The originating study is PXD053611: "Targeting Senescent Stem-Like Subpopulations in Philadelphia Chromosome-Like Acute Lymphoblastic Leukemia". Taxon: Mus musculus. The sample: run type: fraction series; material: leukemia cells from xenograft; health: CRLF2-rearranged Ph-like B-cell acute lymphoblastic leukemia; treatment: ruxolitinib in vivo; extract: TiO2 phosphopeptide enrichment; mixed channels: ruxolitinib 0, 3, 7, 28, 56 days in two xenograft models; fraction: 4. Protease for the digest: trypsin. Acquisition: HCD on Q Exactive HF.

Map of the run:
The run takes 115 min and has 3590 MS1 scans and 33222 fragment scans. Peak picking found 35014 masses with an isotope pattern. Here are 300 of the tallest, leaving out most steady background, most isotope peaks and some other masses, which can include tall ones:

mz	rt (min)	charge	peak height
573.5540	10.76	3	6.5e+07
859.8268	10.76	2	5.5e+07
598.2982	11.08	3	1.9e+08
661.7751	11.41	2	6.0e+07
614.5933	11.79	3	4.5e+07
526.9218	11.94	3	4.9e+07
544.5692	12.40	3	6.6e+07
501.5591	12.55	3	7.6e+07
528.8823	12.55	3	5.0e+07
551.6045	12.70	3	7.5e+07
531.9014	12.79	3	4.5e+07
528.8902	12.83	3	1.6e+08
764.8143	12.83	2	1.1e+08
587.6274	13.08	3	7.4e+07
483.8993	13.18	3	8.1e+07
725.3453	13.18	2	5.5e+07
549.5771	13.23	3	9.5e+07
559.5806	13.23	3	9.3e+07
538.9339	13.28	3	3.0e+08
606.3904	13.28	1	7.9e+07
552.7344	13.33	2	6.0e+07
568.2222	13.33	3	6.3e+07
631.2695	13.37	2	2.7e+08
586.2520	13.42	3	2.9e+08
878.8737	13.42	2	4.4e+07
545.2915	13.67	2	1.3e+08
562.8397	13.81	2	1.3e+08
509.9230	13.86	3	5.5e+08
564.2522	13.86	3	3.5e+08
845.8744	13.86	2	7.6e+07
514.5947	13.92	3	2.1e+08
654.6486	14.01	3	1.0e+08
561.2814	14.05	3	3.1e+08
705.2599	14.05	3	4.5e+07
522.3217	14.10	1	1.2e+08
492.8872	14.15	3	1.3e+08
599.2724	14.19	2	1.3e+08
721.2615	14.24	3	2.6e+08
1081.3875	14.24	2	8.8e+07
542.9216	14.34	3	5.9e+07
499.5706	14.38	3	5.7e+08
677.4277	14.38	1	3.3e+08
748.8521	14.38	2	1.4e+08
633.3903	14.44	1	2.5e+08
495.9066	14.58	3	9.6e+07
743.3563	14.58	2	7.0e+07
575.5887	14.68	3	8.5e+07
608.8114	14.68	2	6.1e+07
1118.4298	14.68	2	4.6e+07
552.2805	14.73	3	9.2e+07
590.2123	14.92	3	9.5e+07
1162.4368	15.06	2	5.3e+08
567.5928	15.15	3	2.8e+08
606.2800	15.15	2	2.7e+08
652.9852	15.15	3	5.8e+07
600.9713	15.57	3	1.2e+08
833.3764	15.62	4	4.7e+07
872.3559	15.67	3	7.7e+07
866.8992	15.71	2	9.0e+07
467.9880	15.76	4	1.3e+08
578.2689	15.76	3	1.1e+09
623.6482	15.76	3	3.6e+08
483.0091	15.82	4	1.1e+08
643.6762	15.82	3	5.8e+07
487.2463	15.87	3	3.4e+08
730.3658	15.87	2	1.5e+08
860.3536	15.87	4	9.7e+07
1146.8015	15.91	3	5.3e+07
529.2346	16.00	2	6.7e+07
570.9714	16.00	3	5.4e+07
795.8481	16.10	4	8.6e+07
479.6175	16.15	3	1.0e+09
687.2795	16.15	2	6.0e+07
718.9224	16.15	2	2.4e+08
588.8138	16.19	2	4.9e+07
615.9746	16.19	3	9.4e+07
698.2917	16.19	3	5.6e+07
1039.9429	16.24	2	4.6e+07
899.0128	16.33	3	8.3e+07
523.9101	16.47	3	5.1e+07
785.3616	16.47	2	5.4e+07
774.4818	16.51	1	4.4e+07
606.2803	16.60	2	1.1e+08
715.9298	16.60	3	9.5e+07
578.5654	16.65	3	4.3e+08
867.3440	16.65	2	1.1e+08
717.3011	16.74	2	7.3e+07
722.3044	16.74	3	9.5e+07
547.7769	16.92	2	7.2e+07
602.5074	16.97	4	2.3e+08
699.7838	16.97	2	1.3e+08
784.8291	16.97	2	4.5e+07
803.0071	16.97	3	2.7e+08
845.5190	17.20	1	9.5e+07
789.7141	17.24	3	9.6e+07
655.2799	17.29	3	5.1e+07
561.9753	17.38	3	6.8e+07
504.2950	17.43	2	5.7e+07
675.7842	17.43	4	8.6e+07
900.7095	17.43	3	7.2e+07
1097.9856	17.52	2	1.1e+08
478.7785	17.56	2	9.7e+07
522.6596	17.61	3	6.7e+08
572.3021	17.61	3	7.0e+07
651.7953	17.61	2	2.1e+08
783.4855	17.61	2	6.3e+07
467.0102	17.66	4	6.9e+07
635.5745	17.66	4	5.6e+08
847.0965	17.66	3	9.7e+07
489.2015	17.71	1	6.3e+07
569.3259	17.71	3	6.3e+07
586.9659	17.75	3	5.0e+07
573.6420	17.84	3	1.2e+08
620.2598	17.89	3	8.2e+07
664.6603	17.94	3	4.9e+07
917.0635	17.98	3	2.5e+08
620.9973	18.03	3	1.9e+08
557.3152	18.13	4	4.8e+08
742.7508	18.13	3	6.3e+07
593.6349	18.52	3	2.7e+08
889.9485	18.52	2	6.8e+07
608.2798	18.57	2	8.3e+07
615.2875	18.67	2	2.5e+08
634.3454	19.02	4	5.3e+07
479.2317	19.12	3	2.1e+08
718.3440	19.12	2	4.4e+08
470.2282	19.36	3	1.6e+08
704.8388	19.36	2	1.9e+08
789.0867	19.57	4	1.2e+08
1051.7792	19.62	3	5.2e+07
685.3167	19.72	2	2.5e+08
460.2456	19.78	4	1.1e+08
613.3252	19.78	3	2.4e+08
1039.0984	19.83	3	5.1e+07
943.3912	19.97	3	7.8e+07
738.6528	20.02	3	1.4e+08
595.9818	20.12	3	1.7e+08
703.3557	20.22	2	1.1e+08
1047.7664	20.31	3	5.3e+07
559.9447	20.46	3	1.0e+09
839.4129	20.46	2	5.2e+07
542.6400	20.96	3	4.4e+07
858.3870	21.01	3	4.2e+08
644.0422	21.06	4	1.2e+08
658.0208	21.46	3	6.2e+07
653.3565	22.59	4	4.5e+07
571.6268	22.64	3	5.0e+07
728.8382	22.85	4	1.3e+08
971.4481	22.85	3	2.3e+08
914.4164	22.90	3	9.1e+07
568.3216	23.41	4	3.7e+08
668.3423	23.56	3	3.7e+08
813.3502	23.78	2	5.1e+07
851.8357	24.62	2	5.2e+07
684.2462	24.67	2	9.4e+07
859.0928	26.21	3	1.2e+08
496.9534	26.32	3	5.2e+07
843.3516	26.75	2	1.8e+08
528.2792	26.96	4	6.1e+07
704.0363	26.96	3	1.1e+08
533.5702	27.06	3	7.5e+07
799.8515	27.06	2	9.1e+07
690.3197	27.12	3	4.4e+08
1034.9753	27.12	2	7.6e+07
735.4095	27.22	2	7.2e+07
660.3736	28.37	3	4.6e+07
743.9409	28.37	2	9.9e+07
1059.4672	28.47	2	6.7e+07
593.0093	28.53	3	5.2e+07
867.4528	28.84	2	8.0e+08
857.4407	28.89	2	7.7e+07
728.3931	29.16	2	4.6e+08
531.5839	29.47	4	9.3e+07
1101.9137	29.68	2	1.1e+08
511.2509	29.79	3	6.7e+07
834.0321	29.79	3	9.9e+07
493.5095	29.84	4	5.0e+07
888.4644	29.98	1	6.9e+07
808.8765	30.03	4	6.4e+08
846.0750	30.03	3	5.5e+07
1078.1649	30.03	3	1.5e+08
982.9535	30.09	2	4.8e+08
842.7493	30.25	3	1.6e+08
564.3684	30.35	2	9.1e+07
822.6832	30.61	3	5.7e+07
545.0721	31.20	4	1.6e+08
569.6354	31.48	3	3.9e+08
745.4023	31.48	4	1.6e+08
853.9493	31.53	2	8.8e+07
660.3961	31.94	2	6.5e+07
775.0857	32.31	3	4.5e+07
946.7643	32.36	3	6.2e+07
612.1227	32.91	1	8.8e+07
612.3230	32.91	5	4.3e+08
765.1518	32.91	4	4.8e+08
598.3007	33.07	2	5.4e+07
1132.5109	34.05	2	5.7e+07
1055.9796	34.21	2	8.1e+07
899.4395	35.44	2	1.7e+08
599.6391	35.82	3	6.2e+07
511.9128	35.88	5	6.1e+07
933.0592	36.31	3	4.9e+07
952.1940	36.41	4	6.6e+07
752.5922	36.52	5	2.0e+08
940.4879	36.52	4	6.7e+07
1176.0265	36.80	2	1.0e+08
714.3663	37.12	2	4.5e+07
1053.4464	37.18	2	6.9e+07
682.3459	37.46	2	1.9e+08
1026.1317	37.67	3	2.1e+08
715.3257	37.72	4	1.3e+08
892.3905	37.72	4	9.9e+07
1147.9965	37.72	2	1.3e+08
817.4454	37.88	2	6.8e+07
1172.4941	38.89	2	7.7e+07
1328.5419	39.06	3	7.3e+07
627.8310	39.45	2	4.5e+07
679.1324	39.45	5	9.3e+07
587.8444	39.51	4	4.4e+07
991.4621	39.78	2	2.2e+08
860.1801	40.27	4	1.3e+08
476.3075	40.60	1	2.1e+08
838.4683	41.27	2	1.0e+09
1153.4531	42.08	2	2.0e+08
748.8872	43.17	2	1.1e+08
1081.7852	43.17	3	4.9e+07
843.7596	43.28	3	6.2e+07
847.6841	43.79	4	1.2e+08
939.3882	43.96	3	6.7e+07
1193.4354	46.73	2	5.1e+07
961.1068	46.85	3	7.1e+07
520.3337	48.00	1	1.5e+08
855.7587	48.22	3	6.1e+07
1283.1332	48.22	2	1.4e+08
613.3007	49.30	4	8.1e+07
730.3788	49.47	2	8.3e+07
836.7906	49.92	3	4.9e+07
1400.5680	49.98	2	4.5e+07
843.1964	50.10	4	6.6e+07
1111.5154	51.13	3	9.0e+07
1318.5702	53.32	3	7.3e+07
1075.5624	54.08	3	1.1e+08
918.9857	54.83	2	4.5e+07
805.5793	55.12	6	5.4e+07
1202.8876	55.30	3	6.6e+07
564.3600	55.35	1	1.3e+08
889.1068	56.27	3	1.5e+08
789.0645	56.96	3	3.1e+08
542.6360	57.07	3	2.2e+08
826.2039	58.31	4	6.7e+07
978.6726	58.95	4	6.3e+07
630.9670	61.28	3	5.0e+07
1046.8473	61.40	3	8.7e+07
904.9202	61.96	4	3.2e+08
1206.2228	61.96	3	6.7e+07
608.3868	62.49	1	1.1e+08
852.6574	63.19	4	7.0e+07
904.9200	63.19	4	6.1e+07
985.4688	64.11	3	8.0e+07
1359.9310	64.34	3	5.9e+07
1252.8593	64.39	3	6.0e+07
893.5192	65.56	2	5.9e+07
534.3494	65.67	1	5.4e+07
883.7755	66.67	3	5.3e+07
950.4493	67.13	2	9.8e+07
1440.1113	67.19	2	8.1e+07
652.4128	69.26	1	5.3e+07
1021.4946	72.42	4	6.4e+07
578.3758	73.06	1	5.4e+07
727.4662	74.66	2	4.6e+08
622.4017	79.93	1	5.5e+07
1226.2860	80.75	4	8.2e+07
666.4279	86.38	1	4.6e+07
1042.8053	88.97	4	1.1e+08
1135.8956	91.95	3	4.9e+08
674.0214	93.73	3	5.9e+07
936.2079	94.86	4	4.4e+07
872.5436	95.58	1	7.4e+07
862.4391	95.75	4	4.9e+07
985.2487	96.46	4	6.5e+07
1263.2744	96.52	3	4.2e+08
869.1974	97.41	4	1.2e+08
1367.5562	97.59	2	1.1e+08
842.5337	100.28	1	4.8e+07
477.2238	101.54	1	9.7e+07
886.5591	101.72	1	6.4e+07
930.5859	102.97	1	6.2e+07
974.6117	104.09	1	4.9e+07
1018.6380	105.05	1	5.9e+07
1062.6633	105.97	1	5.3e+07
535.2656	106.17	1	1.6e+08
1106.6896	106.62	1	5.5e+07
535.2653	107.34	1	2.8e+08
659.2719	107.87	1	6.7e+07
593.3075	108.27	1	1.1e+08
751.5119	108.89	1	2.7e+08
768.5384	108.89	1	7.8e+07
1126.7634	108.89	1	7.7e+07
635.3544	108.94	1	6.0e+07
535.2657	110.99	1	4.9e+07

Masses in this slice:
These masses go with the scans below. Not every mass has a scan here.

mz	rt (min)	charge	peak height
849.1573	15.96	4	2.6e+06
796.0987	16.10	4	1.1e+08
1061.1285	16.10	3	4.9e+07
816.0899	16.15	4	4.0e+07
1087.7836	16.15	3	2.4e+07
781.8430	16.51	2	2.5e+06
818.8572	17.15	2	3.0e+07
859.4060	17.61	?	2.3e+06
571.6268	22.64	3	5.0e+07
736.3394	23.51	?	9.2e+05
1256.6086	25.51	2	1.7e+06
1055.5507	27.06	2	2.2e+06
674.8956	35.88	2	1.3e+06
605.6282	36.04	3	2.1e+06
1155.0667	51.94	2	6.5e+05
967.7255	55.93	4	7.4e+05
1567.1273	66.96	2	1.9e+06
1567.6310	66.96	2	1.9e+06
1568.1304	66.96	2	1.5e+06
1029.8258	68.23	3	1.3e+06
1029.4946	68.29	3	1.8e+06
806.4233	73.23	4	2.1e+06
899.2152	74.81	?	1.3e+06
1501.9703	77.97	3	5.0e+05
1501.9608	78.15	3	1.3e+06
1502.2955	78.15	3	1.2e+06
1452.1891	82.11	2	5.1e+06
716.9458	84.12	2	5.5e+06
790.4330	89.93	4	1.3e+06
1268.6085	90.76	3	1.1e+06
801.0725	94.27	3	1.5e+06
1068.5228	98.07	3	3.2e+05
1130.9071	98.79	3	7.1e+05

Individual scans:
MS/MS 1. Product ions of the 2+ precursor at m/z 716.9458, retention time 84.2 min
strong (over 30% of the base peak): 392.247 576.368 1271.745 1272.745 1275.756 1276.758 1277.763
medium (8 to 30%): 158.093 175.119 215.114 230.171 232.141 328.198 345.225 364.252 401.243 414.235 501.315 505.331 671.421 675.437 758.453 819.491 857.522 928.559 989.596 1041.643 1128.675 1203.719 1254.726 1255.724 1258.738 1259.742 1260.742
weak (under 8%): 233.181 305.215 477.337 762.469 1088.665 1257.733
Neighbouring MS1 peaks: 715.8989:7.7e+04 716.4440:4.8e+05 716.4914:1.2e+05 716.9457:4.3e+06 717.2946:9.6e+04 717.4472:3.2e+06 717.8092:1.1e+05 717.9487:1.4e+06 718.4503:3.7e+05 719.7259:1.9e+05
Top candidate: (tmtpro)-SLAVSGLGVIGR
Certainty: 0.99
Also possible: none
Labelled peaks: 576.368 = b3 | 392.247 = b1 | 175.119 = y1 | 758.453 = y8 | 675.437 = b4 | 819.491 = b6 | 505.331 = b2 | 928.559 = y10 | 989.596 = b8 | 1041.643 = y11 | 857.522 = y9 | 671.421 = y7 | 501.315 = y5 | 328.198 = y3-NH3 | 158.093 = y1-NH3 | 215.114 = y2-NH3 | 232.141 = y2 | 345.225 = y3 | 364.252 = a1 | 305.215 = tag ion | 762.469 = b5 | 477.337 = a2 | 1088.665 = b9

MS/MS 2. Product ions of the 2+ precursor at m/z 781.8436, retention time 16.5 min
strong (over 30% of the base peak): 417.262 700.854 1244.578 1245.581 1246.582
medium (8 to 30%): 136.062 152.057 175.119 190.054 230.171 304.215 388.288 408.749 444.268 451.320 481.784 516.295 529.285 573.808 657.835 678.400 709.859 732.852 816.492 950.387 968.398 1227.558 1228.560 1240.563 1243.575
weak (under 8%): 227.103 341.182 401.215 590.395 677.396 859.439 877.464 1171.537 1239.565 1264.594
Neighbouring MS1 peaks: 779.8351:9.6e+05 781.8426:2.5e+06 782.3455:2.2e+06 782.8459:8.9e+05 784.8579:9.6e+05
Top candidate: (ac)-M(ox)EDS(ph)EPERK(tmtpro)
Certainty: 0.99
Also possible: none
Labelled peaks: 417.262 = y4(2+) | 1244.578 = y7 | 516.295 = y6-H3PO4(2+) | 451.320 = y1 | 573.808 = y7-H3PO4(2+) | 816.492 = y4-NH3 | 408.749 = y4-NH3(2+) | 481.784 = y5(2+) | 732.852 = precursor-H3PO4(2+) | 190.054 = b1 | 1227.558 = y7-NH3 | 590.395 = y2-NH3

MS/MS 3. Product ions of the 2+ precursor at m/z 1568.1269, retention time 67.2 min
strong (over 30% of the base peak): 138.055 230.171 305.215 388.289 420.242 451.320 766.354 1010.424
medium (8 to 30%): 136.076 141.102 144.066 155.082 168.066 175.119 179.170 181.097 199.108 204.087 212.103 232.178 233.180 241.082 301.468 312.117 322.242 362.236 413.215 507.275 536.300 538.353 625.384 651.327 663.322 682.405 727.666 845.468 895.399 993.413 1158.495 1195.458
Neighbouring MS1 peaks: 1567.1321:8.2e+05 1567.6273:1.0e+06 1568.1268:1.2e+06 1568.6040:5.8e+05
Top candidate: (tmtpro)-DSGSDEDFLM(ox)EDDDDS(ph)DYGSSK(tmtpro) selected as M+2
Certainty: 0.98
Also possible: none
Labelled peaks: 451.320 = y1 | 420.242 = b1 | 305.215 = tag ion | 766.354 = b5 | 1010.424 = b7 | 538.353 = y2 | 845.468 = y5 | 682.405 = y4 | 625.384 = y3 | 136.076 = immonium Y | 651.327 = b4 | 895.399 = b6 | 507.275 = b2 | 536.300 = a3

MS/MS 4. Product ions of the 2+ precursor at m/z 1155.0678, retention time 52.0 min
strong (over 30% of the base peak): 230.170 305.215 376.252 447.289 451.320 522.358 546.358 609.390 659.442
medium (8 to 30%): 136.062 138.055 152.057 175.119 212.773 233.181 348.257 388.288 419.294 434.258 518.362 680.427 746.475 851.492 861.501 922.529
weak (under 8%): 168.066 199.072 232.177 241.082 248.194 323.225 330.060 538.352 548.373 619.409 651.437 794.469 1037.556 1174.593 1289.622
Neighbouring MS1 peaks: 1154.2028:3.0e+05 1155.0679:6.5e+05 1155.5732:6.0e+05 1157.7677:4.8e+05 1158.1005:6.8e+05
Top candidate: (tmtpro)-AAVLSDS(ph)EDDAGNASAK(tmtpro)
Certainty: 0.99
Also possible: none
Labelled peaks: 447.289 = b2 | 376.252 = b1 | 546.358 = b3 | 451.320 = y1 | 305.215 = tag ion | 522.358 = y2 | 659.442 = b4 | 609.390 = y3 | 348.257 = a1 | 680.427 = y4 | 518.362 = a3 | 922.529 = y7 | 861.501 = b6 | 851.492 = y6 | 746.475 = b5 | 419.294 = a2 | 1289.622 = b10-H3PO4 | 794.469 = y5 | 1037.556 = y8 | 1174.593 = b9-H3PO4

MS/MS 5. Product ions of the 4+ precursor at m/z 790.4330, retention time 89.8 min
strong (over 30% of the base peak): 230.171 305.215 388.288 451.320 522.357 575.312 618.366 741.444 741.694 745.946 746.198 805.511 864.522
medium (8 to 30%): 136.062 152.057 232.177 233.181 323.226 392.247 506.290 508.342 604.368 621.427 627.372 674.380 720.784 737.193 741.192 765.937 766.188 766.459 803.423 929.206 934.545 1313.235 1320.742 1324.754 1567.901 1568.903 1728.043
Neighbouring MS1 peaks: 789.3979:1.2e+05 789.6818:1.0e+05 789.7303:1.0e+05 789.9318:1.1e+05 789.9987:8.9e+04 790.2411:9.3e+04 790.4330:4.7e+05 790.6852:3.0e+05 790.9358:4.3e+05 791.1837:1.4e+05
Top candidate: (tmtpro)-SNS(ph)VEK(tmtpro)PVSSLLSRT(ph)PSVAK(tmtpro)
Certainty: 0.40
Also possible: (tmtpro)-SNS(ph)VEK(tmtpro)PVSS(ph)LLSRTPSVAK(tmtpro) (confidence 0.20); (tmtpro)-SNS(ph)VEK(tmtpro)PVSSLLS(ph)RTPSVAK(tmtpro) (confidence 0.20); (tmtpro)-SNS(ph)VEK(tmtpro)PVS(ph)SLLSRTPSVAK(tmtpro) (confidence 0.20)
Too few site-determining ions to place the modification firmly.
Labelled peaks (top candidate): 451.320 = y1 | 618.366 = b6-H3PO4(2+) | 864.522 = y14-H3PO4(2+) | 575.312 = b3-H3PO4 | 305.215 = tag ion | 522.357 = y2 | 805.511 = y5 | 674.380 = b4-H3PO4 | 803.423 = b5-H3PO4 | 392.247 = b1 | 621.427 = y3 | 506.290 = b2 | 765.937 = precursor-H3PO4(4+) | 766.459 = y12-H3PO4(2+) | 1728.043 = y14-H3PO4 | 766.188 = precursor-H3PO4(4+) M+1

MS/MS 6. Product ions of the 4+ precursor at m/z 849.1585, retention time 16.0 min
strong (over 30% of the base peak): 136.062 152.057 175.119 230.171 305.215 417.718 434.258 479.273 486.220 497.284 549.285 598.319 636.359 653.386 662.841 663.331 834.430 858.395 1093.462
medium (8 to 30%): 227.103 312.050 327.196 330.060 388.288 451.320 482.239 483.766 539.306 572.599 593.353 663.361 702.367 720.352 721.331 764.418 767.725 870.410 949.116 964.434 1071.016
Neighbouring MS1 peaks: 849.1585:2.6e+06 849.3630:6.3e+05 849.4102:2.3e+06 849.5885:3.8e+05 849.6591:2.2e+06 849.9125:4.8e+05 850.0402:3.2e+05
Top candidate: (tmtpro)-EDGNEEDK(tmtpro)ENQ(deam)GDETQGQQPPQRR
Certainty: 0.40
Also possible: (tmtpro)-EDGNEEDK(tmtpro)EN(deam)QGDETQGQQPPQRR (confidence 0.35); (tmtpro)-EDGNEEDK(tmtpro)ENQGDETQGQQPPQRR selected as M+1 (confidence 0.05)
Labelled peaks (top candidate): 636.359 = y5-NH3 | 175.119 = y1 | 549.285 = b2 | 662.841 = y11(2+) | 653.386 = y5 | 305.215 = tag ion | 434.258 = b1 | 598.319 = y10(2+) | 479.273 = internal PPQR | 1093.462 = b7 | 483.766 = y8(2+) | 767.725 = y17(3+) | 720.352 = b4 | 327.196 = y5(2+) | 870.410 = y15(2+) | 949.116 = y22(3+) | 764.418 = y6-NH3 | 539.306 = y4-NH3

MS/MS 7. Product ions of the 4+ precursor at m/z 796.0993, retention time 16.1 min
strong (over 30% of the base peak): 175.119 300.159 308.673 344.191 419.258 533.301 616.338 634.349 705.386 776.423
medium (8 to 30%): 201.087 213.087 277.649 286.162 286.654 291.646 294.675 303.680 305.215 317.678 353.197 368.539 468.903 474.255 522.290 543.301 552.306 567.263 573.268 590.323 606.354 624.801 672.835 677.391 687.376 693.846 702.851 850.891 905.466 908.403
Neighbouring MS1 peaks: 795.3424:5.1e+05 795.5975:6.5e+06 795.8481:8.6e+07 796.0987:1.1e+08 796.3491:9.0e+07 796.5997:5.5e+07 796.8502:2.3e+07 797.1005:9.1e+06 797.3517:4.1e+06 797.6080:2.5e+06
Top candidate: (tmtpro)-NNTAADT(ph)EDEESDGEDRGGGTSGSLRR selected as M+1
Certainty: 0.65
Also possible: (tmtpro)-NNTAADTEDEES(ph)DGEDRGGGTSGSLRR selected as M+1 (confidence 0.20)
Too few site-determining ions to place the modification firmly.
Labelled peaks (top candidate): 175.119 = y1 | 533.301 = b2 | 419.258 = b1 | 705.386 = b4 | 634.349 = b3 | 776.423 = b5 | 616.338 = b3-H2O | 552.306 = y11(2+) | 468.903 = y14(3+) | 693.846 = y14-H2O(2+) | 702.851 = y14(2+) | 305.215 = tag ion | 677.391 = a4 | 474.255 = y10(2+) | 606.354 = a3 | 368.539 = y11(3+) | 687.376 = b4-H2O | 543.301 = y11-H2O(2+)

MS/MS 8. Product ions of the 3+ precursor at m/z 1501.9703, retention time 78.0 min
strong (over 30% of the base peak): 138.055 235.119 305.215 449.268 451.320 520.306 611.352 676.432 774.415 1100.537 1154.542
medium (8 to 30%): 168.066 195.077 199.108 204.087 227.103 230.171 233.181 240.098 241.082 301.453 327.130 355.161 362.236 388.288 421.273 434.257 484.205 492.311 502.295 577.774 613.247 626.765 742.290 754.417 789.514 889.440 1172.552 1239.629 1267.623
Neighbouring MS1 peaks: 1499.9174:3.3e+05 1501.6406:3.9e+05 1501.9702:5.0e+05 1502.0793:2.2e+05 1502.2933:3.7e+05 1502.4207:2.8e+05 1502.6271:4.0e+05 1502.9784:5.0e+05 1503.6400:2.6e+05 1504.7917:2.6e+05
Top candidate: (tmtpro)-GSAPHS(ph)ESDIPEQEEEILGS(ph)DDDEQEDPNDYC(cam)K(tmtpro) selected as M+1
Certainty: 0.60
Also possible: (tmtpro)-GSAPHSES(ph)DIPEQEEEILGS(ph)DDDEQEDPNDYC(cam)K(tmtpro) selected as M+1 (confidence 0.25)
Too few site-determining ions to place the modification firmly.
Labelled peaks (top candidate): 451.320 = y1 | 520.306 = b3 | 1100.537 = y6 | 1154.542 = b9-H3PO4 | 774.415 = y3 | 449.268 = b2 | 305.215 = tag ion | 611.352 = y2 | 235.119 = internal PH | 492.311 = a3 | 577.774 = b9-H3PO4(2+) | 1267.623 = b10-H3PO4 | 355.161 = internal PEQ | 362.236 = b1 | 626.765 = b9(2+) | 227.103 = internal PE | 754.417 = b5 | 742.290 = internal PEQEEE | 613.247 = internal PEQEE | 889.440 = y4 | 421.273 = a2 | 484.205 = internal PEQE | 502.295 = b3-H2O | 199.108 = internal PE-CO | 327.130 = internal DPN

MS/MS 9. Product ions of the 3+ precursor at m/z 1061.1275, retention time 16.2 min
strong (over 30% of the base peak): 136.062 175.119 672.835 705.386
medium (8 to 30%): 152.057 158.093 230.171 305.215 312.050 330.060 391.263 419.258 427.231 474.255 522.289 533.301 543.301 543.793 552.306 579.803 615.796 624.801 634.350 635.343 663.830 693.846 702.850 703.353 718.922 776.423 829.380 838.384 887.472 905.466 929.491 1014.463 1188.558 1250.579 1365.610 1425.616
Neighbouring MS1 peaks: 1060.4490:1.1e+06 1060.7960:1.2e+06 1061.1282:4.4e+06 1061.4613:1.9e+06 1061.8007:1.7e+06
Top candidate: (tmtpro)-NNTAADTEDEESDGEDRGGGTSGS(ph)LRR selected as M+1
Certainty: 0.25
Also possible: (tmtpro)-NNTAADTEDEESDGEDRGGGTS(ph)GSLRR selected as M+1 (confidence 0.25); (tmtpro)-NNTAADTEDEES(ph)DGEDRGGGTSGSLRR selected as M+1 (confidence 0.25); (tmtpro)-NNTAADTEDEESDGEDRGGGT(ph)SGSLRR selected as M+1 (confidence 0.15)
Too few site-determining ions to place the modification firmly.
Labelled peaks (top candidate): 175.119 = y1 | 705.386 = b4 | 419.258 = b1 | 634.350 = b3 | 776.423 = b5 | 533.301 = b2 | 693.846 = y14-H3PO4(2+) | 158.093 = y1-NH3 | 543.301 = y11-H3PO4(2+) | 305.215 = tag ion | 1365.610 = b10 | 391.263 = a1 | 929.491 = y10-H3PO4

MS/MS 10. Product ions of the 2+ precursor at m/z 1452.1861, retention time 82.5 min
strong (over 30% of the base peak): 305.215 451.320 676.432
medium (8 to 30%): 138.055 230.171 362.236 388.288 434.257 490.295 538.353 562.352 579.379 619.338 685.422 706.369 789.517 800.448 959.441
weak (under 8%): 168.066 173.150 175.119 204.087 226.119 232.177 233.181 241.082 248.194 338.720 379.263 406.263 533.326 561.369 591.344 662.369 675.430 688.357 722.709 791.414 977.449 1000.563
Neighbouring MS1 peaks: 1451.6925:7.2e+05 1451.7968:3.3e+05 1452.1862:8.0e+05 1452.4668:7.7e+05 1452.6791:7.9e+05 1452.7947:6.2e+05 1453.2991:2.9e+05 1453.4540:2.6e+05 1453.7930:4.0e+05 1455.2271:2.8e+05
Top candidate: (tmtpro)-GQESSS(ph)DQEQVDVESIDFSK(tmtpro) selected as M+1
Certainty: 0.45
Also possible: (tmtpro)-GQESS(ph)SDQEQVDVESIDFSK(tmtpro) selected as M+1 (confidence 0.45)
Too few site-determining ions to place the modification firmly.
Labelled peaks (top candidate): 451.320 = y1 | 305.215 = tag ion | 619.338 = b3 | 538.353 = y2 | 685.422 = y3 | 362.236 = b1 | 800.448 = y4 | 706.369 = b4 | 490.295 = b2 | 977.449 = b7-H3PO4 | 1000.563 = y6 | 591.344 = a3 | 688.357 = b4-H2O

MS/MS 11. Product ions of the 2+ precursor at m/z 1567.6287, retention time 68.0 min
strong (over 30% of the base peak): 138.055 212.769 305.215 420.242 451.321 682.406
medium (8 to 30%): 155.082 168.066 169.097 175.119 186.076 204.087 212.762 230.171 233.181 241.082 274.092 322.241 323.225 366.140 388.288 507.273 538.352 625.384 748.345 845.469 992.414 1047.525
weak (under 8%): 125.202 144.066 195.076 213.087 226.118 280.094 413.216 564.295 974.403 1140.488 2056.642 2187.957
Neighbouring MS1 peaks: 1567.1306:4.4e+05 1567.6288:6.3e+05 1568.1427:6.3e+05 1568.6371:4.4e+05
Top candidate: (tmtpro)-DSGS(ph)DEDFLM(ox)EDDDDSDYGSSK(tmtpro) selected as M+1
Certainty: 0.99
Also possible: none
Labelled peaks: 451.321 = y1 | 420.242 = b1 | 305.215 = tag ion | 682.406 = y4 | 845.469 = y5 | 992.414 = b7-H3PO4 | 748.345 = b5-H3PO4 | 538.352 = y2 | 625.384 = y3 | 1047.525 = y7 | 507.273 = b2 | 564.295 = b3

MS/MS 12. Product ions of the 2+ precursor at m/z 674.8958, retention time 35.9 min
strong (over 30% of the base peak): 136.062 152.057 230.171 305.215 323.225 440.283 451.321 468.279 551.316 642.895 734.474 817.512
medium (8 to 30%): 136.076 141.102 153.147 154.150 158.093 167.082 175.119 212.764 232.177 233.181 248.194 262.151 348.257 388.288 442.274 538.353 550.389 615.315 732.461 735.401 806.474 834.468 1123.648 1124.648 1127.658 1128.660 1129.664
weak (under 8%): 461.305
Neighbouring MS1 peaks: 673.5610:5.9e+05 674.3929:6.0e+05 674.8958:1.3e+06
Top candidate: unidentified

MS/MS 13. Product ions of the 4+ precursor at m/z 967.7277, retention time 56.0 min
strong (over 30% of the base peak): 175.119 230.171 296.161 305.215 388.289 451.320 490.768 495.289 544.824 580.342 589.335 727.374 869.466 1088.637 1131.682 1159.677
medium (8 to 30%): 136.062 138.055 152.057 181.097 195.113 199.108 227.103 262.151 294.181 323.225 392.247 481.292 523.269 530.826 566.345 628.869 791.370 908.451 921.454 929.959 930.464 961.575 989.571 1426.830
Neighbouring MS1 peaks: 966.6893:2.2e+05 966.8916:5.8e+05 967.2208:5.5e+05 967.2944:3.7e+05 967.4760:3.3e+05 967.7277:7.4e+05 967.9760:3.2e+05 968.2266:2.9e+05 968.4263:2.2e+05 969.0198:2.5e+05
Top candidate: (tmtpro)-LRGTQEVAPPT(ph)PLTPTSHTANTS(ph)PRPVSGM(ox)ER selected as M+2
Certainty: 0.10
Also possible: (tmtpro)-LRGTQEVAPPTPLT(ph)PTSHTANTS(ph)PRPVSGM(ox)ER selected as M+2 (confidence 0.10); (tmtpro)-LRGTQEVAPPT(ph)PLT(ph)PTSHTANTSPRPVSGM(ox)ER selected as M+2 (confidence 0.05)
Too few site-determining ions to place the modification firmly.
Labelled peaks (top candidate): 1131.682 = a8 | 1159.677 = b8 | 495.289 = b6(2+) | 580.342 = b8(2+) | 305.215 = tag ion | 175.119 = y1 | 727.374 = y7-CH4SO | 544.824 = b7(2+) | 1088.637 = b7 | 989.571 = b6 | 628.869 = b9(2+) | 791.370 = y7 | 961.575 = a6

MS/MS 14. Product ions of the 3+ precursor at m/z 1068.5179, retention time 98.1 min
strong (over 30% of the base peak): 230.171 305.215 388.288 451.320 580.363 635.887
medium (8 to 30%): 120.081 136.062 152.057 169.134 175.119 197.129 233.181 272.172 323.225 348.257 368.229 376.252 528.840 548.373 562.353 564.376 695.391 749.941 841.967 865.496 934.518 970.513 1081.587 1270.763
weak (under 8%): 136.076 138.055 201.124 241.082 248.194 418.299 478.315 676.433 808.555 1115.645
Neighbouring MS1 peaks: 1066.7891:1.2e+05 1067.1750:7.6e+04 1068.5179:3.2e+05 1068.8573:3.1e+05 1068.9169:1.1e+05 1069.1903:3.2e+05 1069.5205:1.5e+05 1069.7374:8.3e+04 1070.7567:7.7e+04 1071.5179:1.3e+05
Top candidate: (tmtpro)-AK(tmtpro)FTVDLDS(ph)DEDFS(ph)GLDEK(tmtpro)
Certainty: 0.99
Also possible: none
Labelled peaks: 451.320 = y1 | 580.363 = y2 | 305.215 = tag ion | 635.887 = b6(2+) | 695.391 = y3 | 562.353 = y2-H2O | 376.252 = b1 | 1081.587 = y7-H3PO4 | 120.081 = immonium F | 528.840 = b4(2+) | 348.257 = a1 | 934.518 = y6-H3PO4 | 865.496 = y5 | 841.967 = b10-H3PO4(2+) | 1270.763 = b6 | 749.941 = b8(2+) | 808.555 = b2 | 201.124 = internal TV | 478.315 = b3(2+)

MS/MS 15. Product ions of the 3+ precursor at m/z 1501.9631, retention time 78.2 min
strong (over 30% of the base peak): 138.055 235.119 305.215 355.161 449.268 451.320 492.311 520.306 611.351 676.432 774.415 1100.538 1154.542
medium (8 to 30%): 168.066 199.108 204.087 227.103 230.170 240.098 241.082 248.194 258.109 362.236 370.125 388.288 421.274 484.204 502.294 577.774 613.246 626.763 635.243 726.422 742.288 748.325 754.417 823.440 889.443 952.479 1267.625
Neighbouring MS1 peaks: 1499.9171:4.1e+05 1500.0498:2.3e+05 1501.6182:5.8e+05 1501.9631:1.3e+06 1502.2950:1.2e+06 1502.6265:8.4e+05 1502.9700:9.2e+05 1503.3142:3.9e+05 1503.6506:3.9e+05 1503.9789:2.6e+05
Top candidate: (tmtpro)-GSAPHS(ph)ESDIPEQEEEILGS(ph)DDDEQEDPNDYC(cam)K(tmtpro) selected as M+1
Certainty: 0.55
Also possible: (tmtpro)-GSAPHSES(ph)DIPEQEEEILGS(ph)DDDEQEDPNDYC(cam)K(tmtpro) selected as M+1 (confidence 0.30)
Too few site-determining ions to place the modification firmly.
Labelled peaks (top candidate): 451.320 = y1 | 520.306 = b3 | 1100.538 = y6 | 1154.542 = b9-H3PO4 | 449.268 = b2 | 235.119 = internal PH | 355.161 = internal PEQ | 774.415 = y3 | 611.351 = y2 | 305.215 = tag ion | 492.311 = a3 | 1267.625 = b10-H3PO4 | 227.103 = internal PE | 754.417 = b5 | 577.774 = b9-H3PO4(2+) | 362.236 = b1 | 484.204 = internal PEQE | 421.274 = a2 | 823.440 = b6-H3PO4 | 199.108 = internal PE-CO | 240.098 = internal EQ-H2O | 613.246 = internal PEQEE | 889.443 = y4 | 502.294 = b3-H2O | 742.288 = internal PEQEEE | 952.479 = b7-H3PO4 | 726.422 = a5 | 258.109 = internal EQ | 626.763 = b9(2+)

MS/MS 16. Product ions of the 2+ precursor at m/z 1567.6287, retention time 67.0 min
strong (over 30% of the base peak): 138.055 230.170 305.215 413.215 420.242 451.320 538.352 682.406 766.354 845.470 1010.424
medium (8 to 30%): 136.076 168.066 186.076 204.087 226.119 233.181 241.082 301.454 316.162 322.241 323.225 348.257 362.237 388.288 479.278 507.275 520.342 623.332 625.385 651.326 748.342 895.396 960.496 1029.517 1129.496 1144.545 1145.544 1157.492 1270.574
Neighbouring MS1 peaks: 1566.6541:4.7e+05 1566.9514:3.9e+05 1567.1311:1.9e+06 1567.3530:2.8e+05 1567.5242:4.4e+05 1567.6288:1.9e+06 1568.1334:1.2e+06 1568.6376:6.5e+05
Top candidate: (tmtpro)-DSGSDEDFLM(ox)EDDDDS(ph)DYGSSK(tmtpro) selected as M+1
Certainty: 0.99
Also possible: none
Labelled peaks: 420.242 = b1 | 451.320 = y1 | 766.354 = b5 | 1010.424 = b7 | 845.470 = y5 | 682.406 = y4 | 305.215 = tag ion | 538.352 = y2 | 1157.492 = b8 | 625.385 = y3 | 507.275 = b2 | 1145.544 = y8-H3PO4 M+1 | 1029.517 = y7-H3PO4 | 895.396 = b6 | 1270.574 = b9 | 960.496 = y6 | 651.326 = b4 | 479.278 = a2 | 136.076 = immonium Y | 1144.545 = y8-H3PO4 | 748.342 = b5-H2O | 1129.496 = a8 | 623.332 = a4 | 520.342 = y2-H2O

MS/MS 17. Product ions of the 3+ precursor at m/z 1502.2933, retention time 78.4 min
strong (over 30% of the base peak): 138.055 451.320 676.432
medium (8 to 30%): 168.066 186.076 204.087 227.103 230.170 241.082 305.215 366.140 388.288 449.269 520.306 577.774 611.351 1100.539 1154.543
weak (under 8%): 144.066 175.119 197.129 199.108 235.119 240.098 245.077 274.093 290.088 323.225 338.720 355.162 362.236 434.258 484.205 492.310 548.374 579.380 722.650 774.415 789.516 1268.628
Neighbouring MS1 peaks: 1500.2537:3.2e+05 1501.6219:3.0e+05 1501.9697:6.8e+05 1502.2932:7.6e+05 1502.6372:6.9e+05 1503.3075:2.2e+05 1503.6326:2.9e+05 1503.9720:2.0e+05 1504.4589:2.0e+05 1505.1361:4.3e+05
Top candidate: (tmtpro)-GSAPHS(ph)ESDIPEQEEEILGS(ph)DDDEQEDPNDYC(cam)K(tmtpro) selected as M+2
Certainty: 0.55
Also possible: (tmtpro)-GSAPHSES(ph)DIPEQEEEILGS(ph)DDDEQEDPNDYC(cam)K(tmtpro) selected as M+2 (confidence 0.35)
Too few site-determining ions to place the modification firmly.
Labelled peaks (top candidate): 451.320 = y1 | 520.306 = b3 | 305.215 = tag ion | 1154.543 = b9-H3PO4 | 1100.539 = y6 | 449.269 = b2 | 577.774 = b9-H3PO4(2+) | 611.351 = y2 | 355.162 = internal PEQ | 774.415 = y3 | 492.310 = a3 | 362.236 = b1 | 484.205 = internal PEQE

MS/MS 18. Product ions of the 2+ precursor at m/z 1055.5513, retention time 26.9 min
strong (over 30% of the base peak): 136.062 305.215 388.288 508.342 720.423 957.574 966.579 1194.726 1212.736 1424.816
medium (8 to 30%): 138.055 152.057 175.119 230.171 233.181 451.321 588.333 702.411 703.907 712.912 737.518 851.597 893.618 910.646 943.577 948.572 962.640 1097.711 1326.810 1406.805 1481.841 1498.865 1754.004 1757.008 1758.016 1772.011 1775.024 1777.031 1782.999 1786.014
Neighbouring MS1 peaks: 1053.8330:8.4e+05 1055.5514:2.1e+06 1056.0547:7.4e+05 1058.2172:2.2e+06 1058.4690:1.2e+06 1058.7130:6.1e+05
Top candidate: (tmtpro)-K(tmtpro)RS(ph)YS(ph)PDGK(tmtpro)
Certainty: 0.60
Also possible: (tmtpro)-K(tmtpro)RSY(ph)S(ph)PDGK(tmtpro) (confidence 0.25); (tmtpro)-K(tmtpro)RS(ph)Y(ph)SPDGK(tmtpro) (confidence 0.10)
Too few site-determining ions to place the modification firmly.
Labelled peaks (top candidate): 508.342 = y2 | 305.215 = tag ion | 720.423 = y4 | 451.321 = y1 | 962.640 = b3-H3PO4 | 893.618 = b2 | 737.518 = b1 | 702.411 = y4-H2O

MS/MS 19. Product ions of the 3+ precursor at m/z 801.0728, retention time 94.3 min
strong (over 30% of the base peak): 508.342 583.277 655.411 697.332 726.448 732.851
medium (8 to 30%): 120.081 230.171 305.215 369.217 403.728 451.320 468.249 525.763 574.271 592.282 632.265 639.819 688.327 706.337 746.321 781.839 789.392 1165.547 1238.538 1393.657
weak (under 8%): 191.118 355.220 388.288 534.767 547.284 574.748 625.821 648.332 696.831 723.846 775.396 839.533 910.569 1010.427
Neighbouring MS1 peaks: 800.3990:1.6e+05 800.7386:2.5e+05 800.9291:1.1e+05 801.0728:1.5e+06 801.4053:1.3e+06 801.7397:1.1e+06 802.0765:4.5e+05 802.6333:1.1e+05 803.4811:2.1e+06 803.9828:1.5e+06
Top candidate: (tmtpro)-RFES(ph)EDDIDALAFGK(tmtpro)
Certainty: 0.99
Also possible: none
Labelled peaks: 697.332 = b9-H3PO4(2+) | 583.277 = b7-H3PO4(2+) | 508.342 = y2 | 655.411 = y3 | 732.851 = b10-H3PO4(2+) | 726.448 = y4 | 451.320 = y1 | 525.763 = b6-H3PO4(2+) | 746.321 = b9(2+) | 120.081 = immonium F | 632.265 = b7(2+) | 403.728 = b4-H3PO4(2+) | 369.217 = b3(2+) | 468.249 = b5-H3PO4(2+) | 305.215 = tag ion | 1393.657 = b9-H3PO4 | 1165.547 = b7-H3PO4 | 781.839 = b10(2+) | 639.819 = b8-H3PO4(2+) | 789.392 = b11-H3PO4(2+) | 839.533 = y5 | 574.748 = b6(2+) | 910.569 = y6

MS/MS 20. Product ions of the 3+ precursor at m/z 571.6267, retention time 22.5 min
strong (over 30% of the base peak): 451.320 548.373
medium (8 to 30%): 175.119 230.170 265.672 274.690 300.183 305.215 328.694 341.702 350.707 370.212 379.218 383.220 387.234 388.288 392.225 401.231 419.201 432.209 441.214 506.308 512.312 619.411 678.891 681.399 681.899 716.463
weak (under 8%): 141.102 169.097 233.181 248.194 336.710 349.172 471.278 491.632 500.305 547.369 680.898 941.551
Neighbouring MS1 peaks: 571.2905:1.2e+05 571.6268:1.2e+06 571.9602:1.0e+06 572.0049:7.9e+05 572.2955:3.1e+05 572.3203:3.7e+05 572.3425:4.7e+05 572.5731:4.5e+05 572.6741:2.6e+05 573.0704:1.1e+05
Top candidate: (tmtpro)-S(ph)RS(ph)TTPAPK(tmtpro)
Certainty: 0.75
Also possible: (tmtpro)-S(ph)RSTT(ph)PAPK(tmtpro) (confidence 0.20)
Too few site-determining ions to place the modification firmly.
Labelled peaks (top candidate): 548.373 = y2 | 451.320 = y1 | 716.463 = y4 | 305.215 = tag ion | 265.672 = b2-H3PO4(2+) | 274.690 = y2(2+) | 619.411 = y3 | 349.172 = b3-H3PO4(2+)

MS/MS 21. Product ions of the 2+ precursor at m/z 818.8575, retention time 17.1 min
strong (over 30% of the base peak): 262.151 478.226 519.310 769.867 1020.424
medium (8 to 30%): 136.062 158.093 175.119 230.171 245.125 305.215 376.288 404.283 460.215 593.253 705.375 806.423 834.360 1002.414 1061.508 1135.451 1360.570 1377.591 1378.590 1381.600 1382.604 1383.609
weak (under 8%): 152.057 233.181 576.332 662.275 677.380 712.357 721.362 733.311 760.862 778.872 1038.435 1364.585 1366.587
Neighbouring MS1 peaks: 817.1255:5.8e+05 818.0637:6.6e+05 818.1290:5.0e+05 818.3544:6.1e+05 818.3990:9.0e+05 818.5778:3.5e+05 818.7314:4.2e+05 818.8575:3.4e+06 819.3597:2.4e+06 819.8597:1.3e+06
Top candidate: no confident match

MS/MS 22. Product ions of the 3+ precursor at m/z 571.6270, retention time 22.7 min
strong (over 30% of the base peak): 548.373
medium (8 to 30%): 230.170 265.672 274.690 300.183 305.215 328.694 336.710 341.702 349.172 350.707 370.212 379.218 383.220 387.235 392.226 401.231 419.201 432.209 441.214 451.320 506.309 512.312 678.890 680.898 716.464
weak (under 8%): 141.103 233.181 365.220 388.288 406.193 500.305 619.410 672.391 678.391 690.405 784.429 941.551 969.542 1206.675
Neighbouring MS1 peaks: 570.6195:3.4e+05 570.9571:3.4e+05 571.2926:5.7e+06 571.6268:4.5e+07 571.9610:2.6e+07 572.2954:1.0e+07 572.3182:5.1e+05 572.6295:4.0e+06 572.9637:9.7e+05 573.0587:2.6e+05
Top candidate: (tmtpro)-S(ph)RS(ph)TTPAPK(tmtpro)
Certainty: 0.80
Also possible: (tmtpro)-S(ph)RSTT(ph)PAPK(tmtpro) (confidence 0.15)
Too few site-determining ions to place the modification firmly.
Labelled peaks (top candidate): 548.373 = y2 | 451.320 = y1 | 716.464 = y4 | 274.690 = y2(2+) | 265.672 = b2-H3PO4(2+) | 349.172 = b3-H3PO4(2+) | 305.215 = tag ion | 619.410 = y3

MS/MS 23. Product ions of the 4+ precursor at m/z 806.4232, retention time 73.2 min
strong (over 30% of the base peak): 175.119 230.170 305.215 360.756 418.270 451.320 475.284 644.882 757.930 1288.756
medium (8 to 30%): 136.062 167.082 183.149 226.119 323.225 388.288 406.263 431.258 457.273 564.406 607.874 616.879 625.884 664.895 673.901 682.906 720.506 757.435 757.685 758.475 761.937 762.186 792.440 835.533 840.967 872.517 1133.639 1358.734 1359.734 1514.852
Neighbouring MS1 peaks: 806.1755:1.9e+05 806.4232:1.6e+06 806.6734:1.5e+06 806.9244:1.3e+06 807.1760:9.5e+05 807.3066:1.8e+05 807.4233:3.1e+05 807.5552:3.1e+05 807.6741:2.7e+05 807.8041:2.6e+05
Top candidate: (tmtpro)-TS(ph)PLK(tmtpro)DNPS(ph)PEPQLDDIK(tmtpro)R
Certainty: 0.98
Also possible: none
Labelled peaks: 644.882 = y8(2+) | 475.284 = b2-H3PO4 | 757.930 = y10(2+) | 1288.756 = y8 | 418.270 = y4(2+) | 175.119 = y1 | 305.215 = tag ion | 360.756 = y3(2+) | 720.506 = y3 | 835.533 = y4 | 406.263 = b1 | 616.879 = b6-H3PO4(2+) | 226.119 = internal PQ | 673.901 = b7-H3PO4(2+) | 1514.852 = y10 | 758.475 = internal PLK(tmtpro)D | 840.967 = y12-H3PO4(2+) | 792.440 = y11-H3PO4(2+) | 872.517 = internal PLK(tmtpro)DN

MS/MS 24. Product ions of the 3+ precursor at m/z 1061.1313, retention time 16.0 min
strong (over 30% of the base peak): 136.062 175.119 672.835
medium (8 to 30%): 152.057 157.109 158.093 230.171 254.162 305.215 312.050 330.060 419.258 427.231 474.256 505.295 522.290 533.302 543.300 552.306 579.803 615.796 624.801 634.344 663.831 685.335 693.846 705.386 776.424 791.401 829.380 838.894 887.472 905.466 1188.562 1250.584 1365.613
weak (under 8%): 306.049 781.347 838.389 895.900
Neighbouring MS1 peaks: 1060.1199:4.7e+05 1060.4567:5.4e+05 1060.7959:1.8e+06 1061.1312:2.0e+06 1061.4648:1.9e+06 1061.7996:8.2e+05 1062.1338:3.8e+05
Top candidate: (tmtpro)-NNTAADTEDEESDGEDRGGGTSGS(ph)LRR selected as M+1
Certainty: 0.35
Also possible: (tmtpro)-NNTAADTEDEESDGEDRGGGTS(ph)GSLRR selected as M+1 (confidence 0.30); (tmtpro)-NNTAADTEDEESDGEDRGGGT(ph)SGSLRR selected as M+1 (confidence 0.20)
Too few site-determining ions to place the modification firmly.
Labelled peaks (top candidate): 175.119 = y1 | 705.386 = b4 | 634.344 = b3 | 419.258 = b1 | 776.424 = b5 | 693.846 = y14-H3PO4(2+) | 533.302 = b2 | 158.093 = y1-NH3 | 543.300 = y11-H3PO4(2+) | 305.215 = tag ion | 157.109 = y1-H2O | 1365.613 = b10 | 838.389 = y7-H2O

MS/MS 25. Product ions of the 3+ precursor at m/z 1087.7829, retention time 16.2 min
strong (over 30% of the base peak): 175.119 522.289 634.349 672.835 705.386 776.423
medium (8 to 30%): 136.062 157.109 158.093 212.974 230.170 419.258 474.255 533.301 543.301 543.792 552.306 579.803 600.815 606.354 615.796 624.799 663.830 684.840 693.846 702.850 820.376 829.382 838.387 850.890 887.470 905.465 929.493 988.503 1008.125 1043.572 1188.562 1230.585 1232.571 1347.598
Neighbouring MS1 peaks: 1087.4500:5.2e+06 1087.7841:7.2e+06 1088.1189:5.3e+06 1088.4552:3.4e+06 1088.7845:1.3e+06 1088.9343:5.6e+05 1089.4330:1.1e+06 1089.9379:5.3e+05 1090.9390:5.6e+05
Top candidate: (tmtpro)-NNTAADT(ph)EDEESDGEDRGGGTSGS(ph)LRR selected as M+1
Certainty: 0.25
Also possible: (tmtpro)-NNTAADT(ph)EDEESDGEDRGGGTS(ph)GSLRR selected as M+1 (confidence 0.25); (tmtpro)-NNTAADT(ph)EDEESDGEDRGGGT(ph)SGSLRR selected as M+1 (confidence 0.15); (tmtpro)-NNTAADT(ph)EDEES(ph)DGEDRGGGTSGSLRR selected as M+1 (confidence 0.10)
Too few site-determining ions to place the modification firmly.
Labelled peaks (top candidate): 175.119 = y1 | 705.386 = b4 | 776.423 = b5 | 634.349 = b3 | 533.301 = b2 | 419.258 = b1 | 693.846 = y14-H3PO4(2+) | 543.301 = y11-H3PO4(2+) | 1347.598 = b10-H3PO4 | 606.354 = a3 | 158.093 = y1-NH3 | 929.493 = y10-H3PO4 | 600.815 = y12-H3PO4(2+) | 157.109 = y1-H2O | 838.387 = y7-H2O

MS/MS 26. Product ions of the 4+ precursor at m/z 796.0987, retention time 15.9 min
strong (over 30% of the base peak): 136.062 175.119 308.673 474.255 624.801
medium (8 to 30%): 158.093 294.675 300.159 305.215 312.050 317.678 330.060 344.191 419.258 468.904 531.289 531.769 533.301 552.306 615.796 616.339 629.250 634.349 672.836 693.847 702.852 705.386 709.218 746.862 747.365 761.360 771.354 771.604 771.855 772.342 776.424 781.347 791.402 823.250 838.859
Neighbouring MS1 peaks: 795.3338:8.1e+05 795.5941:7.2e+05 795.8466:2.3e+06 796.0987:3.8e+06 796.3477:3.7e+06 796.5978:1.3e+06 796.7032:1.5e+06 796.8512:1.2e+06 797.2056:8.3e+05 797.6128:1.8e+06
Top candidate: (tmtpro)-NNTAADT(ph)EDEESDGEDRGGGTSGSLRR selected as M+1
Certainty: 0.60
Also possible: (tmtpro)-NNTAADTEDEES(ph)DGEDRGGGTSGSLRR selected as M+1 (confidence 0.25)
Too few site-determining ions to place the modification firmly.
Labelled peaks (top candidate): 175.119 = y1 | 474.255 = y10(2+) | 705.386 = b4 | 771.855 = precursor-H3PO4(4+) M+2 | 419.258 = b1 | 771.604 = precursor-H3PO4(4+) M+1 | 533.301 = b2 | 634.349 = b3 | 771.354 = precursor-H3PO4(4+) | 776.424 = b5 | 305.215 = tag ion | 616.339 = b3-H2O | 468.904 = y14(3+) | 702.852 = y14(2+) | 552.306 = y11(2+) | 158.093 = y1-NH3 | 693.847 = y14-H2O(2+)

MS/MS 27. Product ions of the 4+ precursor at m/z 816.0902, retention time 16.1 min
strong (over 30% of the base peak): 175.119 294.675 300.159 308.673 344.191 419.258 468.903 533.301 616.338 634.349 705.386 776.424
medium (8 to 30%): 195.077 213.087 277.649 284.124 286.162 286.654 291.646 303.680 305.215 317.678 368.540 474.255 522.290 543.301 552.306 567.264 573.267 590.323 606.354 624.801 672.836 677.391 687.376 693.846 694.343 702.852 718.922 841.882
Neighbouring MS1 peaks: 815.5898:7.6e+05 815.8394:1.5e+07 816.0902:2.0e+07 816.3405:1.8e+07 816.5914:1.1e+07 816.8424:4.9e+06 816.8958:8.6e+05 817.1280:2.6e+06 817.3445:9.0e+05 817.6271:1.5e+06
Top candidate: (tmtpro)-NNTAADT(ph)EDEES(ph)DGEDRGGGTSGSLRR selected as M+1
Certainty: 0.55
Also possible: (tmtpro)-NNTAADT(ph)EDEESDGEDRGGGTSGS(ph)LRR selected as M+1 (confidence 0.10); (tmtpro)-NNTAADT(ph)EDEESDGEDRGGGTS(ph)GSLRR selected as M+1 (confidence 0.10); (tmtpro)-NNTAADT(ph)EDEESDGEDRGGGT(ph)SGSLRR selected as M+1 (confidence 0.05)
Too few site-determining ions to place the modification firmly.
Labelled peaks (top candidate): 175.119 = y1 | 705.386 = b4 | 533.301 = b2 | 419.258 = b1 | 634.349 = b3 | 776.424 = b5 | 616.338 = b3-H2O | 468.903 = y14(3+) | 552.306 = y11(2+) | 702.852 = y14(2+) | 694.343 = y14-NH3(2+) | 693.846 = y14-H2O(2+) | 474.255 = y10(2+) | 305.215 = tag ion | 677.391 = a4 | 687.376 = b4-H2O | 606.354 = a3 | 368.540 = y11(3+) | 543.301 = y11-H2O(2+)

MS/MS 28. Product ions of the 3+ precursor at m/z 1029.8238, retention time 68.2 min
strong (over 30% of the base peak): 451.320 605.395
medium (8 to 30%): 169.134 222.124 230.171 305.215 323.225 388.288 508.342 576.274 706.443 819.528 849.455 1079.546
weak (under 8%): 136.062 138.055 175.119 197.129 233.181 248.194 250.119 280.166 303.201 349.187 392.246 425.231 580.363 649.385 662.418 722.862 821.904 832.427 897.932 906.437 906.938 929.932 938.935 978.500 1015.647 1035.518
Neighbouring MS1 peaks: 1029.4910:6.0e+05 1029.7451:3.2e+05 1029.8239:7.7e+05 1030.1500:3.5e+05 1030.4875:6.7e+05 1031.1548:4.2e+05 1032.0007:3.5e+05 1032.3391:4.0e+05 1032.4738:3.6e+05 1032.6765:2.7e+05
Top candidate: (tmtpro)-SRWDETPAS(ph)QM(ox)GGST(ph)PVLTPGK(tmtpro) selected as M+1
Certainty: 0.60
Also possible: (tmtpro)-SRWDETPAS(ph)QM(ox)GGS(ph)TPVLTPGK(tmtpro) selected as M+1 (confidence 0.20); (tmtpro)-SRWDETPASQM(ox)GGS(ph)T(ph)PVLTPGK(tmtpro) selected as M+1 (confidence 0.10); (tmtpro)-SRWDET(ph)PASQM(ox)GGST(ph)PVLTPGK(tmtpro) selected as M+1 (confidence 0.05)
Too few site-determining ions to place the modification firmly.
Labelled peaks (top candidate): 605.395 = y3 | 451.320 = y1 | 849.455 = b4 | 706.443 = y4 | 508.342 = y2 | 305.215 = tag ion | 1079.546 = b6 | 169.134 = internal PV-CO | 819.528 = y5 | 425.231 = b4(2+) | 978.500 = b5 | 197.129 = internal PV | 1015.647 = y7 | 722.862 = b10-H3PO4(2+) | 303.201 = y3(2+) | 392.246 = b1 | 832.427 = b4-NH3

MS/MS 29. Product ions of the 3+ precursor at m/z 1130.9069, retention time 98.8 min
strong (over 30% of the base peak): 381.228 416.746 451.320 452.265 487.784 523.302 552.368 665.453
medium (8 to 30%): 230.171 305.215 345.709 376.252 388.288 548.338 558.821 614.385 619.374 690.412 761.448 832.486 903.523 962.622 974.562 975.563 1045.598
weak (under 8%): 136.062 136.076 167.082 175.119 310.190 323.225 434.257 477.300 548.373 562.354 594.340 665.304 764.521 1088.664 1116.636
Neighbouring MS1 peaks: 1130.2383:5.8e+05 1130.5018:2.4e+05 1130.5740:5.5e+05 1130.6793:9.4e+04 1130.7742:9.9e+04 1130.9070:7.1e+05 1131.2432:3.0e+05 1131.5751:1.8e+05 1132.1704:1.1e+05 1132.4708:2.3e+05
Top candidate: (tmtpro)-ATAAAAAAAAAAS(ph)VASASSSSTAGS(ph)PTVLTK(tmtpro) selected as M+2
Certainty: 0.25
Also possible: (tmtpro)-ATAAAAAAAAAASVASASSSS(ph)TAGS(ph)PTVLTK(tmtpro) selected as M+2 (confidence 0.10); (tmtpro)-ATAAAAAAAAAASVAS(ph)ASSSSTAGS(ph)PTVLTK(tmtpro) selected as M+2 (confidence 0.10); (tmtpro)-ATAAAAAAAAAASVASASSS(ph)STAGS(ph)PTVLTK(tmtpro) selected as M+2 (confidence 0.10)
Too few site-determining ions to place the modification firmly.
Labelled peaks (top candidate): 451.320 = y1 | 665.453 = y3 | 552.368 = y2 | 761.448 = b6 | 619.374 = b4 | 690.412 = b5 | 832.486 = b7 | 305.215 = tag ion | 903.523 = b8 | 962.622 = y6 | 548.338 = b3 | 975.563 = b9 M+1 | 376.252 = b1 | 1045.598 = b10 | 974.562 = b9 | 1088.664 = y8-H3PO4 | 1116.636 = b11 | 477.300 = b2 | 764.521 = y4

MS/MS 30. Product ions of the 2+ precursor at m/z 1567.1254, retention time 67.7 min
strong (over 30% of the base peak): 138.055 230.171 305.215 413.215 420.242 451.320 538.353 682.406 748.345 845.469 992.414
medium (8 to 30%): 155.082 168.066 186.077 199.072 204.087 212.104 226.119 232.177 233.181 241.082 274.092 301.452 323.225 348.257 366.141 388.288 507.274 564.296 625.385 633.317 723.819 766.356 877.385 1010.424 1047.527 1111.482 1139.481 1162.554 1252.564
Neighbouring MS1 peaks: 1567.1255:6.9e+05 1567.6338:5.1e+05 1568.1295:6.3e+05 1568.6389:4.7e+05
Top candidate: (tmtpro)-DSGS(ph)DEDFLM(ox)EDDDDSDYGSSK(tmtpro)
Certainty: 0.99
Also possible: none
Labelled peaks: 420.242 = b1 | 451.320 = y1 | 992.414 = b7-H3PO4 | 845.469 = y5 | 305.215 = tag ion | 538.353 = y2 | 748.345 = b5-H3PO4 | 682.406 = y4 | 625.385 = y3 | 633.317 = b4-H3PO4 | 1139.481 = b8-H3PO4 | 1047.527 = y7 | 1162.554 = y8 | 507.274 = b2 | 1252.564 = b9-H3PO4 | 564.296 = b3 | 877.385 = b6-H3PO4

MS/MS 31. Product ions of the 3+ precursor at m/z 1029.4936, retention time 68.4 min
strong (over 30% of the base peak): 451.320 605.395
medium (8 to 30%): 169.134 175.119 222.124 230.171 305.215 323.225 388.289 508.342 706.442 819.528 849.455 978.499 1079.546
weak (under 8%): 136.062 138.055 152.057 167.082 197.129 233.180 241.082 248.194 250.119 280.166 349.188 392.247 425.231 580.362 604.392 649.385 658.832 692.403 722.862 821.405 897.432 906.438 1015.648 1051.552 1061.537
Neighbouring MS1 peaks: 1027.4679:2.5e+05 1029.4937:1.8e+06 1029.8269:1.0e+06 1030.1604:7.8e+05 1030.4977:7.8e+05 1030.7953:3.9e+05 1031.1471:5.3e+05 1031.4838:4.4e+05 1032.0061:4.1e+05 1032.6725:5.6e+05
Top candidate: (tmtpro)-SRWDETPAS(ph)QM(ox)GGST(ph)PVLTPGK(tmtpro)
Certainty: 0.65
Also possible: (tmtpro)-SRWDETPAS(ph)QM(ox)GGS(ph)TPVLTPGK(tmtpro) (confidence 0.25); (tmtpro)-SRWDET(ph)PASQM(ox)GGST(ph)PVLTPGK(tmtpro) (confidence 0.05)
Too few site-determining ions to place the modification firmly.
Labelled peaks (top candidate): 605.395 = y3 | 451.320 = y1 | 706.442 = y4 | 849.455 = b4 | 305.215 = tag ion | 508.342 = y2 | 978.499 = b5 | 1079.546 = b6 | 819.528 = y5 | 169.134 = internal PV-CO | 1015.648 = y7 | 425.231 = b4(2+) | 722.862 = b10-H3PO4(2+) | 1061.537 = b6-H2O | 1051.552 = a6 | 197.129 = internal PV | 658.832 = b9-H3PO4(2+) | 392.247 = b1

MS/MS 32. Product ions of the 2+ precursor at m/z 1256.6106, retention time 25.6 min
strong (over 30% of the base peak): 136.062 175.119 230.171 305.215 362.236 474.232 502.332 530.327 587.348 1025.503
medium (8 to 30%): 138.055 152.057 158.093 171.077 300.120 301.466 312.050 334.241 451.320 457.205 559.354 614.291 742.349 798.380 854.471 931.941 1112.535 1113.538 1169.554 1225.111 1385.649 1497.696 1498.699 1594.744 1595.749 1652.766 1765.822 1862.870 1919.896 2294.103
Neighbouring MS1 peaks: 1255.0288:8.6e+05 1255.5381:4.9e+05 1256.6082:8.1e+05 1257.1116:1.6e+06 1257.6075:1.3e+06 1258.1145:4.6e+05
Top candidate: (tmtpro)-GPAGPP(ox)GPP(ox)GASGSP(ox)GLQGM(ox)P(ox)GER
Certainty: 0.30
Also possible: none
Labelled peaks: 587.348 = b4 | 362.236 = b1 | 530.327 = b3 | 502.332 = a3 | 474.232 = y4 | 175.119 = y1 | 1025.503 = y10-CH4SO | 305.215 = tag ion | 854.471 = b7 | 614.291 = y6-CH4SO | 457.205 = y4-NH3 | 1595.749 = y17-CH4SO M+1 | 171.077 = internal P(ox)G | 334.241 = a1 | 1497.696 = y16-CH4SO | 559.354 = a4 | 300.120 = internal P(ox)GE | 1594.744 = y17-CH4SO | 1169.554 = y12-CH4SO | 1113.538 = y11-CH4SO M+1 | 158.093 = y1-NH3 | 1112.535 = y11-CH4SO | 742.349 = y7-CH4SO

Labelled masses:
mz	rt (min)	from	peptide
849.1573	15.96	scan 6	(tmtpro)-EDGNEEDK(tmtpro)ENQ(deam)GDETQGQQPPQRR (only a guess)
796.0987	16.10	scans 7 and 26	(tmtpro)-NNTAADT(ph)EDEESDGEDRGGGTSGSLRR selected as M+1 (site uncertain)
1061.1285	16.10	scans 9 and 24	(tmtpro)-NNTAADTEDEESDGEDRGGGTSGS(ph)LRR selected as M+1 (site uncertain)
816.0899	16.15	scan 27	(tmtpro)-NNTAADT(ph)EDEES(ph)DGEDRGGGTSGSLRR selected as M+1 (uncertain)
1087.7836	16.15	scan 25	(tmtpro)-NNTAADT(ph)EDEESDGEDRGGGTSGS(ph)LRR selected as M+1 (only a guess)
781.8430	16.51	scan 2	(ac)-M(ox)EDS(ph)EPERK(tmtpro)
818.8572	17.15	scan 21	unknown
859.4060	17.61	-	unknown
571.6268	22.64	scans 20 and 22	(tmtpro)-S(ph)RS(ph)TTPAPK(tmtpro) (site uncertain)
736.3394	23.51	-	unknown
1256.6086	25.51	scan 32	(tmtpro)-GPAGPP(ox)GPP(ox)GASGSP(ox)GLQGM(ox)P(ox)GER (only a guess)
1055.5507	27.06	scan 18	(tmtpro)-K(tmtpro)RS(ph)YS(ph)PDGK(tmtpro) (site uncertain)
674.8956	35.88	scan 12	unknown
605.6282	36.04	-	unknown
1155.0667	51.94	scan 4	(tmtpro)-AAVLSDS(ph)EDDAGNASAK(tmtpro)
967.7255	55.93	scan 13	(tmtpro)-LRGTQEVAPPT(ph)PLTPTSHTANTS(ph)PRPVSGM(ox)ER selected as M+2 (only a guess)
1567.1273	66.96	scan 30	(tmtpro)-DSGS(ph)DEDFLM(ox)EDDDDSDYGSSK(tmtpro)
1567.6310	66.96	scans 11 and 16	(tmtpro)-DSGSDEDFLM(ox)EDDDDS(ph)DYGSSK(tmtpro) selected as M+1
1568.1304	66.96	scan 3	(tmtpro)-DSGSDEDFLM(ox)EDDDDS(ph)DYGSSK(tmtpro) selected as M+2
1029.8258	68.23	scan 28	(tmtpro)-SRWDETPAS(ph)QM(ox)GGST(ph)PVLTPGK(tmtpro) selected as M+1 (site uncertain)
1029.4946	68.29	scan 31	(tmtpro)-SRWDETPAS(ph)QM(ox)GGST(ph)PVLTPGK(tmtpro) (site uncertain)
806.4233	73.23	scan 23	(tmtpro)-TS(ph)PLK(tmtpro)DNPS(ph)PEPQLDDIK(tmtpro)R
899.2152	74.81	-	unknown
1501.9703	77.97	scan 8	(tmtpro)-GSAPHS(ph)ESDIPEQEEEILGS(ph)DDDEQEDPNDYC(cam)K(tmtpro) selected as M+1 (site uncertain)
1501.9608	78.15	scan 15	(tmtpro)-GSAPHS(ph)ESDIPEQEEEILGS(ph)DDDEQEDPNDYC(cam)K(tmtpro) selected as M+1 (site uncertain)
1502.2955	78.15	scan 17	(tmtpro)-GSAPHS(ph)ESDIPEQEEEILGS(ph)DDDEQEDPNDYC(cam)K(tmtpro) selected as M+2 (site uncertain)
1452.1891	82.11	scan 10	(tmtpro)-GQESSS(ph)DQEQVDVESIDFSK(tmtpro) selected as M+1 (site uncertain)
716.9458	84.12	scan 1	(tmtpro)-SLAVSGLGVIGR
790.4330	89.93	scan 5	(tmtpro)-SNS(ph)VEK(tmtpro)PVSSLLSRT(ph)PSVAK(tmtpro) (site uncertain)
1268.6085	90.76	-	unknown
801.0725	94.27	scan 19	(tmtpro)-RFES(ph)EDDIDALAFGK(tmtpro)
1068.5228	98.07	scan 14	(tmtpro)-AK(tmtpro)FTVDLDS(ph)DEDFS(ph)GLDEK(tmtpro)
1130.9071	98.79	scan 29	(tmtpro)-ATAAAAAAAAAAS(ph)VASASSSSTAGS(ph)PTVLTK(tmtpro) selected as M+2 (only a guess)